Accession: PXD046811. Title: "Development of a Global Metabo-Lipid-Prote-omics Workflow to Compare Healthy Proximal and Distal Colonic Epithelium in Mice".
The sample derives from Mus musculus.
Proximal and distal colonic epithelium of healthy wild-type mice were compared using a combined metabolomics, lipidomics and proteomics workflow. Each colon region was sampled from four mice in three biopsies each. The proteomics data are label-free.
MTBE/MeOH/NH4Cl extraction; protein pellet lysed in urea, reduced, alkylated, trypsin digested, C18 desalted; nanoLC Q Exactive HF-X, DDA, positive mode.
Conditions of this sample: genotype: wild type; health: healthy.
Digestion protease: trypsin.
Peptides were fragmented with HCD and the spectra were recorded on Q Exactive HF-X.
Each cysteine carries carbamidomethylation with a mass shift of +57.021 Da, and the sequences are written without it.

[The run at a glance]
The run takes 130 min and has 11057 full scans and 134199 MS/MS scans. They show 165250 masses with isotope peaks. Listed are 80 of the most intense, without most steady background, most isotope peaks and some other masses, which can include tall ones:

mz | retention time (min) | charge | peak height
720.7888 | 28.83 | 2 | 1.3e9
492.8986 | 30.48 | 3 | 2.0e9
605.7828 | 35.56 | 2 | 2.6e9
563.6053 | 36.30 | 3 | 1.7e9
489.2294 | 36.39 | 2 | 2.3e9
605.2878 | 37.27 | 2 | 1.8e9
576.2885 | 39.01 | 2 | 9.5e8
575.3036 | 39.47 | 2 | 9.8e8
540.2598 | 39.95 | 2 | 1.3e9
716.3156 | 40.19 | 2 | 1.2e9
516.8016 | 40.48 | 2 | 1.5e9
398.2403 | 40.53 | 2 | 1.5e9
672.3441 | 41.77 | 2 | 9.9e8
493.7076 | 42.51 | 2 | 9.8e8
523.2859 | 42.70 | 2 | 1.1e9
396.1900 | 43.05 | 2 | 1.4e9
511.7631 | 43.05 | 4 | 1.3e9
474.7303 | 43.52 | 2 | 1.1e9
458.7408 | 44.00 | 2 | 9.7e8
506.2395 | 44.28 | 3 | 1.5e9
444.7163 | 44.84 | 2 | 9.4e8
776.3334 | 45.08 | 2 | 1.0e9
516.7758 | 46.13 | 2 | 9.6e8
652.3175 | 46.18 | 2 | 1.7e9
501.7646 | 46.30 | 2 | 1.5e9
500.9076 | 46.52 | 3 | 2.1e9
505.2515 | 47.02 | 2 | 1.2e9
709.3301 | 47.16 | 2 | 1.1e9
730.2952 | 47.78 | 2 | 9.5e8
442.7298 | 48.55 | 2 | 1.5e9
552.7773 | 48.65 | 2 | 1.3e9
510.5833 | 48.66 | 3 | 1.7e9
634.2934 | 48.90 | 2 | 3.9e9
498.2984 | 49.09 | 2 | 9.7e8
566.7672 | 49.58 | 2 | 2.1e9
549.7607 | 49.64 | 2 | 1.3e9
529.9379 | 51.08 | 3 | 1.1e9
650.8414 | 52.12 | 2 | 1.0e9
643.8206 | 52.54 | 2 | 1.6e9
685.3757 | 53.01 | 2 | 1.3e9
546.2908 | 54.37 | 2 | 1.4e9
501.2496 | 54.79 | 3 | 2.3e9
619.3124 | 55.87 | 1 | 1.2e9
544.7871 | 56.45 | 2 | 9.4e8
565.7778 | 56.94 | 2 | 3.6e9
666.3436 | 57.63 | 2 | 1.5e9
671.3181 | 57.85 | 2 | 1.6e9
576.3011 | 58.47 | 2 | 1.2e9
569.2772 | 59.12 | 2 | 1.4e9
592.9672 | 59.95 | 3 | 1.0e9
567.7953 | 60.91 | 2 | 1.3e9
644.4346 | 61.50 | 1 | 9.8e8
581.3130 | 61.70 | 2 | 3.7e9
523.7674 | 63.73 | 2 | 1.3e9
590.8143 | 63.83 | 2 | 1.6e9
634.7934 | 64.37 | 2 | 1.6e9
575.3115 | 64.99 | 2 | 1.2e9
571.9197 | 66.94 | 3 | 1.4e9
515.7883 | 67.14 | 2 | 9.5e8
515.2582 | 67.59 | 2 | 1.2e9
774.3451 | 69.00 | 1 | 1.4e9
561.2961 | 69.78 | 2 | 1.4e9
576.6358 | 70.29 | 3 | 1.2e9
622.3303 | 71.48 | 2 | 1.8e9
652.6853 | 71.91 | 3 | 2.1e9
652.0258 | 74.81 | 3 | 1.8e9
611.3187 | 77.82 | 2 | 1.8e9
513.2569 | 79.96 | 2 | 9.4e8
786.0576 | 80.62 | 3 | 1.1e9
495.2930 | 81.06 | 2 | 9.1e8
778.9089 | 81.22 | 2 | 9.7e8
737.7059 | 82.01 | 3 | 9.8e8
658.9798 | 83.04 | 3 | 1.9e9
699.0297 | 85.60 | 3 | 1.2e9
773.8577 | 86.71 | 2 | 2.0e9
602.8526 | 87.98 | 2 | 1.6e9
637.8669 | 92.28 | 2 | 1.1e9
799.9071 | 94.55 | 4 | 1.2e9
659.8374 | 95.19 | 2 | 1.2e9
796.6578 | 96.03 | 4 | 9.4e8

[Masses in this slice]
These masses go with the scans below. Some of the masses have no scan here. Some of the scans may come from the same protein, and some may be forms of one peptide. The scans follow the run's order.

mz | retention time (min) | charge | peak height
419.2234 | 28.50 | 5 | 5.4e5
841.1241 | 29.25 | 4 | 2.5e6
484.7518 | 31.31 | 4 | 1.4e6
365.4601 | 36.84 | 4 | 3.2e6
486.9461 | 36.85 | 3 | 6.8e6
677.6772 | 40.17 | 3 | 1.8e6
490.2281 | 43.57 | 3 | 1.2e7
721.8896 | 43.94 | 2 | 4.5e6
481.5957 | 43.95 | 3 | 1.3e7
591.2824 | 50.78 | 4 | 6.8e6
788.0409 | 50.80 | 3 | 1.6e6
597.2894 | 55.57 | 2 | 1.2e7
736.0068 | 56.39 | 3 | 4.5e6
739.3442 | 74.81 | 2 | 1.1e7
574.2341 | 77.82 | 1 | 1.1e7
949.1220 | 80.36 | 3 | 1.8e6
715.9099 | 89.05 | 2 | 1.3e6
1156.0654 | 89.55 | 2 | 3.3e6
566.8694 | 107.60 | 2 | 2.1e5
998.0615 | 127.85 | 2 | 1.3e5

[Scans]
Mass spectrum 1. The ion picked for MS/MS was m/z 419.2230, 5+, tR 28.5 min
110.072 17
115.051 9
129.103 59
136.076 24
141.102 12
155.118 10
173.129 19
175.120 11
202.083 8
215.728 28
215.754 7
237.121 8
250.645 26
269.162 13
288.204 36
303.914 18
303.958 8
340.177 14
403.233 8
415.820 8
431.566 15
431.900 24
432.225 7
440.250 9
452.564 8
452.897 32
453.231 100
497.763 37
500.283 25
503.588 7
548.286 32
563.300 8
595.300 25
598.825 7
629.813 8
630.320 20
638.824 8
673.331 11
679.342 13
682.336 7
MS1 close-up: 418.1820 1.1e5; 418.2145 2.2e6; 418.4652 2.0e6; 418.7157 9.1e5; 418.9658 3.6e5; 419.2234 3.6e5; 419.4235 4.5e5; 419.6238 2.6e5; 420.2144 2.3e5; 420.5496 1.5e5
Annotated peaks:
110.07: imm. H
175.12: y1
250.65: y4²⁺
288.20: y2
403.23: y3
415.82: precursor-NH3⁵⁺
500.28: y4
595.30: b10²⁺
629.81: b11-H2O²⁺
638.82: b11²⁺
673.33: b12-H2O²⁺
682.34: b12²⁺
Ranked matches:
#1 RQHSCPRPAVSSTKPDIR	0.90

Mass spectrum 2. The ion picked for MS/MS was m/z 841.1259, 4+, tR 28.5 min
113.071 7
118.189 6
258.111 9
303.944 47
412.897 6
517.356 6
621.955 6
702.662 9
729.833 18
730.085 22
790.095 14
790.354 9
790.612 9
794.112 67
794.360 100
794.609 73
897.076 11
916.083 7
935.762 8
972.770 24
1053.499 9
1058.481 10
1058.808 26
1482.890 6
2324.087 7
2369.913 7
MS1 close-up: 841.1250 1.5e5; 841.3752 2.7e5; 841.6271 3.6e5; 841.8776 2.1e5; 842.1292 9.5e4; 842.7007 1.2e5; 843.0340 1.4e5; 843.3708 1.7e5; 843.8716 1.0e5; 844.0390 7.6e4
Annotated peaks: no ion series assigned
Ranked matches: not identified

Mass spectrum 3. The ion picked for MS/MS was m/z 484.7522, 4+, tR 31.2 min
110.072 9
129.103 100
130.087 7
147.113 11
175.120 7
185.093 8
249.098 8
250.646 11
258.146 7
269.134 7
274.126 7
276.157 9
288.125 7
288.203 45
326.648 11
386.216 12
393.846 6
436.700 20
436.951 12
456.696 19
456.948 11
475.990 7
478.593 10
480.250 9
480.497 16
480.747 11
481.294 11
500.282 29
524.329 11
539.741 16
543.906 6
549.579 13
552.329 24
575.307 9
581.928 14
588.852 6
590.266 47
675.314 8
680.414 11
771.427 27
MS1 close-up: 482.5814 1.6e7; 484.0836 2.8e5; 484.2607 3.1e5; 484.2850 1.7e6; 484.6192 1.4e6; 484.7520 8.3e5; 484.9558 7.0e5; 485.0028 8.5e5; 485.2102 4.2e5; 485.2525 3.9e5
Against scan 1, this peptide measures about 156.10 Da lighter. The peaks in common include that scan's y1, y2, y4 and y4²⁺.
Annotated peaks:
110.07: imm. H
175.12: y1
249.10: b2-NH3
250.65: y4²⁺
258.15: int AVS
288.20: y2
480.25: precursor-H2O⁴⁺
480.50: precursor-NH3⁴⁺
480.75: precursor-NH3⁴⁺ iso1
500.28: y4
Ranked matches:
#1 QHSCPRPAVSSTKPDIR	0.60

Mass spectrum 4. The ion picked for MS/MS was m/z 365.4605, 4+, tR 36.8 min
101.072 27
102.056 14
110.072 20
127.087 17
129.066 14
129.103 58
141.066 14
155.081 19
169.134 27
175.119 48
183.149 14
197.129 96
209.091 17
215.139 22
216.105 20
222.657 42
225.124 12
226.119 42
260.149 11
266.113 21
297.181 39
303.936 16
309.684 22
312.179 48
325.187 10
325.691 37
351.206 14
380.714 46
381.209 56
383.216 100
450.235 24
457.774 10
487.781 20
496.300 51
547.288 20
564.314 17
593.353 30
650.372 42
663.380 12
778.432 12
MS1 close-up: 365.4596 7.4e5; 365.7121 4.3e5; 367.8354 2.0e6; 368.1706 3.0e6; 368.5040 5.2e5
Annotated peaks:
101.07: imm. Q
102.06: a1
110.07: imm. H
127.09: int GP-CO
155.08: int GP
169.13: int PV-CO
175.12: y1
197.13: int PV
215.14: a2
225.12: b2-H2O
260.15: y7³⁺
297.18: y5²⁺
312.18: y2
325.19: int PVQ
325.69: y6²⁺
381.21: y7-NH3²⁺
383.22: y3
487.78: y9²⁺
496.30: y4
564.31: b5-H2O
593.35: y5
650.37: y6
663.38: b6-H2O
778.43: y7
Ranked matches:
#1 ELNKPVQGPLAHR	0.99

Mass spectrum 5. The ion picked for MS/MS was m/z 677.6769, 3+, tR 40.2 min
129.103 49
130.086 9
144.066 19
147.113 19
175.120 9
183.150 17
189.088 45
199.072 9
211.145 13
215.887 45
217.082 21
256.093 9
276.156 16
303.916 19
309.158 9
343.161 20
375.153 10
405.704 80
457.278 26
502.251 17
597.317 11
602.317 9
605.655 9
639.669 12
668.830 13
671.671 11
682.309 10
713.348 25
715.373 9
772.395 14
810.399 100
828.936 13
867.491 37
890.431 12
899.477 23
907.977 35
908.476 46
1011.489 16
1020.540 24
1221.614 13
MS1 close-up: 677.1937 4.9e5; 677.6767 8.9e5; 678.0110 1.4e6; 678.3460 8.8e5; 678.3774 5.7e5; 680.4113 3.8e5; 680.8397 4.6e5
Annotated peaks:
129.10: y1-H2O
130.09: y1-NH3
147.11: y1
183.15: int PL-CO
189.09: a2
199.07: b2-H2O
211.15: int PL
217.08: b2
256.09: b3-H2O
276.16: y2
309.16: int PPN
375.15: b4
405.70: y7²⁺
502.25: y4
602.32: b12-H2O²⁺
605.66: y17³⁺
671.67: precursor-H2O³⁺
713.35: y6
715.37: y13²⁺
772.40: y14²⁺
810.40: y7
828.94: y15²⁺
907.98: y17²⁺
908.48: y17²⁺ iso1
1011.49: b10
1020.54: y9
1221.61: b12
Ranked matches:
#1 DTGTLNHGSKPLPPNPEEK	0.99

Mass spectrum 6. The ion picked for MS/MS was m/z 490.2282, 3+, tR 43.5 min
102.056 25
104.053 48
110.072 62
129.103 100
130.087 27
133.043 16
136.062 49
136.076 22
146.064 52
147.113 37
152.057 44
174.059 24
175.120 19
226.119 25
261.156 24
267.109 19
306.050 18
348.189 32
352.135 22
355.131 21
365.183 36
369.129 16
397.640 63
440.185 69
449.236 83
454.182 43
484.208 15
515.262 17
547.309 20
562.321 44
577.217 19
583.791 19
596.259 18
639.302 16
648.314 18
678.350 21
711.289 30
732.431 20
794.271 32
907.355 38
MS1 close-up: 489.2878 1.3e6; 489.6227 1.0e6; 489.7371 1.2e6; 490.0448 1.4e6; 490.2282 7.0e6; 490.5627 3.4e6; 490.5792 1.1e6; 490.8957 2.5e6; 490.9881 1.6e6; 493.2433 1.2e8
Annotated peaks:
102.06: imm. E
104.05: imm. M
110.07: imm. H
129.10: y1-H2O
130.09: y1-NH3
133.04: imm. C(cam)
146.06: a1
147.11: y1
174.06: b1
261.16: y2
267.11: int EH
348.19: y3
369.13: b5²⁺
397.64: b6²⁺
449.24: y4
454.18: b7²⁺
515.26: y9²⁺
562.32: y5
577.22: b4
583.79: y10²⁺
639.30: y11-H2O²⁺
648.31: y11²⁺
732.43: y7
794.27: b6
907.36: b7
Ranked matches:
#1 [Acetyl]-MEHHCGLITSNK	0.99

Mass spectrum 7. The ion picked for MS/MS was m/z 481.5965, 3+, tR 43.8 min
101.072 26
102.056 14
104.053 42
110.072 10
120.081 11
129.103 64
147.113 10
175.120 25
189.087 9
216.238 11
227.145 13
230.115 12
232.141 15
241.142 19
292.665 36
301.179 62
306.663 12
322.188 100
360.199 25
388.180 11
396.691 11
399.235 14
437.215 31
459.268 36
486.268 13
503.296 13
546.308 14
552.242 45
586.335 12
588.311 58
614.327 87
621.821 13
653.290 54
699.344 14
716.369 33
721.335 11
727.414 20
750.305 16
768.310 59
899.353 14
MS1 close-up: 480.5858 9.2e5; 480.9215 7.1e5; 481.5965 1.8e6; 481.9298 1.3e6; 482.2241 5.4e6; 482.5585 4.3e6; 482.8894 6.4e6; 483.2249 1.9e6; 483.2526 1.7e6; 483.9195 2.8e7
Annotated peaks:
101.07: imm. Q
102.06: imm. E
175.12: y1
232.14: y2
360.20: y3
399.24: b3
459.27: y4
486.27: b4
586.34: a5
588.31: y5
614.33: b5
699.34: y6-NH3
716.37: y6
727.41: b6
Ranked matches:
#1 RLESQLQEVQGR	0.99
Probably mixed in: KKTGMMDTDDFR (3+, m/z 482.22): y2 322.19, y3 437.22, b5 546.31, y4 552.24, y5 653.29, y7 899.35

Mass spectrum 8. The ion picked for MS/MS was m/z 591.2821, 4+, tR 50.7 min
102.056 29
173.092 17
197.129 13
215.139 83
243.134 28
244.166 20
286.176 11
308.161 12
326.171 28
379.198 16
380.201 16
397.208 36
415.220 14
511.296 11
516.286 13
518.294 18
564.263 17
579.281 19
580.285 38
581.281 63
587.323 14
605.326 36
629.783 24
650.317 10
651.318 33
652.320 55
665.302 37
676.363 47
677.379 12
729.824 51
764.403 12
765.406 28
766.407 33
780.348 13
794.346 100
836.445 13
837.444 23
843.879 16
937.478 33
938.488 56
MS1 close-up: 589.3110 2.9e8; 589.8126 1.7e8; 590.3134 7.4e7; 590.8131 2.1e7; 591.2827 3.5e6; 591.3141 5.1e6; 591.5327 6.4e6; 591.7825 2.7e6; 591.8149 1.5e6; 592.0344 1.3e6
Annotated peaks:
102.06: imm. E
518.29: y5
564.26: b9²⁺
605.33: y6
629.78: b10²⁺
665.30: b11²⁺
676.36: y7
729.82: b12²⁺
794.35: b13²⁺
843.88: b14²⁺
Ranked matches:
#1 RQAQQDRDEMAEEVASGNLSK	0.90

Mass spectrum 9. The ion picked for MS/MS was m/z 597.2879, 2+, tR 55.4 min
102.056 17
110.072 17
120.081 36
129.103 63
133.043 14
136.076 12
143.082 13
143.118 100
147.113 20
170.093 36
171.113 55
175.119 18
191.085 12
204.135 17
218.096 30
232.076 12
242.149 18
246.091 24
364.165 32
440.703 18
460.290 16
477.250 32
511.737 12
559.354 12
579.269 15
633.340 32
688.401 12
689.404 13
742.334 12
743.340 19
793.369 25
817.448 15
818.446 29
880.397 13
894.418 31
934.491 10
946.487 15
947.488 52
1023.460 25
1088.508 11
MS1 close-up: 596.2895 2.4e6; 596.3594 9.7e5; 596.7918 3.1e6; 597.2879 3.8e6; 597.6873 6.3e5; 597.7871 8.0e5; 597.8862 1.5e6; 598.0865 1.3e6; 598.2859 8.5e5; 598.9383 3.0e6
Annotated peaks:
102.06: imm. E
129.10: y1-H2O
133.04: imm. C(cam)
143.12: a2
147.11: y1
171.11: b2
204.14: y2
364.17: y3
477.25: y4
633.34: y6
793.37: y7
894.42: y8
1023.46: y9
Ranked matches:
#1 GIETCGVLCGK	0.99
Probably mixed in: NMEEEVAITR (2+, m/z 596.29): y1 175.12, b2 246.09, y4 460.29, y5 559.35, y6 688.40, y7 817.45, y8 946.49

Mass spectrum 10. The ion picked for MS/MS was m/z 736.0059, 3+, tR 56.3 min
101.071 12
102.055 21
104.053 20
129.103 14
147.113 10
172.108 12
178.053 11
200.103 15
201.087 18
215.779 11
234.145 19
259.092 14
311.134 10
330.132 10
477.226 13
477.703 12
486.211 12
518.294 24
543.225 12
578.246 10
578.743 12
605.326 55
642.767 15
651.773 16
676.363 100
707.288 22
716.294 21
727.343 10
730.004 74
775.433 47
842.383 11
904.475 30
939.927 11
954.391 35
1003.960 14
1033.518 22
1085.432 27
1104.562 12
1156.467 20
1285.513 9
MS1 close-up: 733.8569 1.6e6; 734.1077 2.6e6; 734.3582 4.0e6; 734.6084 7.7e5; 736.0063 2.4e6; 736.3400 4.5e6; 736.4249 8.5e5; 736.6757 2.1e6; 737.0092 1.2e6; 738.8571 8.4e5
Against scan 8, the neutral mass is about 156.10 Da lighter. Shared peaks include that scan's y5, y6 and y7. Moved by the same mass, divided by the ion's charge: that scan's b9²⁺ to 486.21 (b8²⁺ here), b12²⁺ to 651.77 (b11²⁺ here), b13²⁺ to 716.29 (b12²⁺ here).
Annotated peaks:
101.07: a1
102.06: imm. E
104.05: imm. M
129.10: y1-H2O
147.11: y1
172.11: a2
200.10: b2
201.09: int AE
234.15: y2
259.09: int EE
311.13: b3-NH3
330.13: int AEE
477.70: b8-NH3²⁺
486.21: b8²⁺
518.29: y5
543.23: b9-NH3²⁺
578.25: b10-H2O²⁺
578.74: b10-NH3²⁺
605.33: y6
642.77: b11-H2O²⁺
651.77: b11²⁺
676.36: y7
707.29: b12-H2O²⁺
716.29: b12²⁺
727.34: b6
730.00: precursor-H2O³⁺
775.43: y8
842.38: b7
904.48: y9
939.93: y17²⁺
954.39: b8-NH3
1003.96: y18²⁺
1033.52: y10
1085.43: b9-NH3
1104.56: y11
1156.47: b10-NH3
1285.51: b11-NH3
Ranked matches:
#1 QAQQDRDEMAEEVASGNLSK	0.99

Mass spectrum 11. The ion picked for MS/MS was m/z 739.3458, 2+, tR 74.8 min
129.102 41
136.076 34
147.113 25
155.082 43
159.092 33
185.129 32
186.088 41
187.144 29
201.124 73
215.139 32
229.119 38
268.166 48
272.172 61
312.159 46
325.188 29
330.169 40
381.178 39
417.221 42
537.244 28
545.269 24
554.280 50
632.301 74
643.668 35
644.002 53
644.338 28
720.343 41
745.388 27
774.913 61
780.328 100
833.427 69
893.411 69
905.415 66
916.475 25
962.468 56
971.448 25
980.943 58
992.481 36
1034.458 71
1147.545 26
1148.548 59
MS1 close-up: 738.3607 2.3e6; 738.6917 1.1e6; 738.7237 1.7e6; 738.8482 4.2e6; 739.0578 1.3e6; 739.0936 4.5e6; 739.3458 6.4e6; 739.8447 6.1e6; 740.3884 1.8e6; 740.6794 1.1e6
Annotated peaks:
129.10: y1-H2O
147.11: y1
159.09: imm. W
186.09: b2
417.22: y7²⁺
720.34: y6
833.43: y7
962.47: y8
1148.55: y9
Ranked matches:
#1 ANGSWELDEDLTK	0.99
Probably mixed in: DITLECISSGEPR (2+, m/z 738.86): b2 229.12, y2 272.17, b3 330.17, y5 545.27, y6 632.30, y7 745.39, y8 905.42, y9 1034.46, y10 1147.55

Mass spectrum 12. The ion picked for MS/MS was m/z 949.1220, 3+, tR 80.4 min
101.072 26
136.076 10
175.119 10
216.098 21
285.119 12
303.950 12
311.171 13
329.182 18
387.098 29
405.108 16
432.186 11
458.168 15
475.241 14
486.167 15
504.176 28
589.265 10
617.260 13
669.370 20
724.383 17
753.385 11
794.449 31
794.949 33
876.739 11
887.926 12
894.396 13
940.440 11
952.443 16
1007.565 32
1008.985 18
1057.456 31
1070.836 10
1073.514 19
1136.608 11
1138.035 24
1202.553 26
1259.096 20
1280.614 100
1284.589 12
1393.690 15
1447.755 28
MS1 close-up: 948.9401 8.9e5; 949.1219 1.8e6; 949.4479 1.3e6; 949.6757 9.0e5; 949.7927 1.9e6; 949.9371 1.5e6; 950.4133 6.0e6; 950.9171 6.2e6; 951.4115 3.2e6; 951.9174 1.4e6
Annotated peaks:
101.07: imm. Q
136.08: imm. Y
175.12: y1
311.17: b3-H2O
329.18: b3
475.24: y3
887.93: y14²⁺
952.44: y15²⁺
1008.99: y16²⁺
1073.51: y17²⁺
1138.04: y18²⁺
1202.55: y19²⁺
1259.10: y20²⁺
Ranked matches:
#1 LSQLEEELEEEQNNSELLKDHYR	0.90

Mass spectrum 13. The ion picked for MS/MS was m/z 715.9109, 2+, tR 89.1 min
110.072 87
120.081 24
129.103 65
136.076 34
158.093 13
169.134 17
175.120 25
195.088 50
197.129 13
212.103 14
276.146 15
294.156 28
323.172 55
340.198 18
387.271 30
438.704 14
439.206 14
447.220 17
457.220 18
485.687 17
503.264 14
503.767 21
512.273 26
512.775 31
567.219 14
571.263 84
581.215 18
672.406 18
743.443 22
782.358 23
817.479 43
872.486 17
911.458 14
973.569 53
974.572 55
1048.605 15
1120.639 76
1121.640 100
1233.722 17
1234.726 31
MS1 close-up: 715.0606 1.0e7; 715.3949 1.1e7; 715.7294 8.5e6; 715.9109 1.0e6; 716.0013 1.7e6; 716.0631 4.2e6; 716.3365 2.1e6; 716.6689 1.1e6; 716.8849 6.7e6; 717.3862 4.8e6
Annotated peaks: no ion series assigned
Ranked matches: no confident match
Part of the spectrum fits: HGVYNPNKIFGVTTLDIVR (3+, m/z 715.06): y1 175.12, b2 195.09, b3 294.16, y3 387.27, b4 457.22, b5 571.26, b7 782.36, y7 817.48, y9 973.57, y10 1120.64, y11 1233.72

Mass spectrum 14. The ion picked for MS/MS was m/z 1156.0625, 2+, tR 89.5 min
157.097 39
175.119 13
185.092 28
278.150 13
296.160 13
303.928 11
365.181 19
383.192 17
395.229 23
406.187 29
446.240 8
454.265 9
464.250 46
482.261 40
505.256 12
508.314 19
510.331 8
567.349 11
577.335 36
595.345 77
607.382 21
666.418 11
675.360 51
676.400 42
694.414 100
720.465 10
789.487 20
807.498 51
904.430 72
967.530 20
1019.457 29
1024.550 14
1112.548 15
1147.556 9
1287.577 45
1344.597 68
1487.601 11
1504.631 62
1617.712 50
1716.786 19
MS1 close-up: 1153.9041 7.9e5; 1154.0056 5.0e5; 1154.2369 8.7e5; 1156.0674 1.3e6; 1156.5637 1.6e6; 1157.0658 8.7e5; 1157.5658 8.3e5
Annotated peaks:
157.10: a2
175.12: y1
185.09: b2
278.15: int PPT-H2O
296.16: int PPT
365.18: b4-H2O
383.19: b4
395.23: int PPTV
406.19: y3
454.27: a5
464.25: b5-H2O
482.26: b5
505.26: y4
508.31: int PPTVL
510.33: int PTVLV
567.35: a6
577.34: b6-H2O
595.35: b6
607.38: int PPTVLV
666.42: a7
675.36: y6
676.40: b7-H2O
694.41: b7
789.49: b8-H2O
807.50: b8
904.43: y9
967.53: b9
1019.46: y10
1024.55: b10
1112.55: y22²⁺
1147.56: precursor-NH3²⁺
1287.58: y13
1344.60: y14
1487.60: y15-NH3
1504.63: y15
1617.71: y16
1716.79: y17
Ranked matches:
#1 SPPTVLVICGPGNN[Deamidated]GGDGLVCAR	0.99

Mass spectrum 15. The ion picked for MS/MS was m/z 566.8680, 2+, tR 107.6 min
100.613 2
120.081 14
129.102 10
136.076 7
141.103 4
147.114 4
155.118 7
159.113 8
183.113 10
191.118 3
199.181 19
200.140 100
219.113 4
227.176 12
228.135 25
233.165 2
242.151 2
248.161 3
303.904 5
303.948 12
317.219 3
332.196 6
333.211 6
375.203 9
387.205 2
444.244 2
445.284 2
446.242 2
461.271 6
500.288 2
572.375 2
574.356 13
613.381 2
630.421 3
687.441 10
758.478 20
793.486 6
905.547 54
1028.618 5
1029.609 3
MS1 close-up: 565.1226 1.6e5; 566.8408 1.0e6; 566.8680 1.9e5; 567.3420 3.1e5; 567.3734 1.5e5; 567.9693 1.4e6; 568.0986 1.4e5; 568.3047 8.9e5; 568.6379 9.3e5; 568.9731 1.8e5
Annotated peaks:
129.10: y1-H2O
136.08: imm. Y
147.11: y1
199.18: a2
227.18: b2
317.22: y3
630.42: y6
793.49: y7
Ranked matches:
#1 LIIYSLLIGK	0.90
Probably mixed in: NIFAILQSVK (2+, m/z 566.84): b2 228.14, b3 375.20, b4 446.24, y4 461.27, y5 574.36, y6 687.44, y7 758.48, y8 905.55

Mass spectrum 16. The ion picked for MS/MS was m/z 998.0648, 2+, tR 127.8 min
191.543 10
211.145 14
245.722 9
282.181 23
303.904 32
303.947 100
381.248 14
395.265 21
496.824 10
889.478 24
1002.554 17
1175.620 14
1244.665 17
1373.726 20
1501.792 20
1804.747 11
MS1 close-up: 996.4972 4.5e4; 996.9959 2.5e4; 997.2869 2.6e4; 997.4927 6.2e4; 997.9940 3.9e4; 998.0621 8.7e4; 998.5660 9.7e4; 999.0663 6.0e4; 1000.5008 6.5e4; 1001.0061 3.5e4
Annotated peaks:
211.15: b2
282.18: int PLA
381.25: int PLAV
395.27: b4
889.48: y8
1002.55: y9
1244.67: y11
1373.73: y12
1501.79: y13
Ranked matches:
#1 LPLAVQEELLSLVQEASR	0.90

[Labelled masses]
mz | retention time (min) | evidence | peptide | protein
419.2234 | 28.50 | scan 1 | RQHSCPRPAVSSTKPDIR | Ncbp3
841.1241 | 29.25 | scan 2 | not assigned | -
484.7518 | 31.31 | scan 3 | QHSCPRPAVSSTKPDIR (uncertain) | Ncbp3, if the peptide is right
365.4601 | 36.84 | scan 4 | ELNKPVQGPLAHR | Vwa5a
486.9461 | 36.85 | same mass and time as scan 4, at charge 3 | ELNKPVQGPLAHR | Vwa5a
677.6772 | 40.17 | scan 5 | DTGTLNHGSKPLPPNPEEK | Pak1
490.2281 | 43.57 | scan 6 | [Acetyl]-MEHHCGLITSNK | Vwa5a
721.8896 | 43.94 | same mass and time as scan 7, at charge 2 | RLESQLQEVQGR | Myh14
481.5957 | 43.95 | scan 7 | RLESQLQEVQGR | Myh14
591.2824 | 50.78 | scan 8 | RQAQQDRDEMAEEVASGNLSK | Myh14
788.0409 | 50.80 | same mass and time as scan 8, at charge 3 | RQAQQDRDEMAEEVASGNLSK | Myh14
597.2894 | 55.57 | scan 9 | GIETCGVLCGK | Stambp
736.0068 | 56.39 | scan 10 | QAQQDRDEMAEEVASGNLSK | Myh14
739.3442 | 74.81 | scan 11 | ANGSWELDEDLTK | Vwa5a
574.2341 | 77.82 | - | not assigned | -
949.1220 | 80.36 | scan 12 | LSQLEEELEEEQNNSELLKDHYR | Myh14
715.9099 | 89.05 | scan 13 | not assigned | -
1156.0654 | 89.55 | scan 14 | SPPTVLVICGPGNN[Deamidated]GGDGLVCAR | Naxe
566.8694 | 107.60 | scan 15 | LIIYSLLIGK | a variant or close relative of Vwa5a
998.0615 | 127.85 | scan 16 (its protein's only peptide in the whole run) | LPLAVQEELLSLVQEASR | Khnyn (rests on one peptide)

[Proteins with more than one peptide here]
- Scans 4, 6, 11 and 15: 4 peptides of von Willebrand factor A domain-containing protein 5A (Vwa5a, Q99KC8) or of its close relatives.
- Scans 7, 8, 10 and 12: 4 peptides of Myosin-14 (Myh14, Q6URW6). These scans cover residues 1277-1288, 1725-1745 and 1759-1781 of its 2000 residues.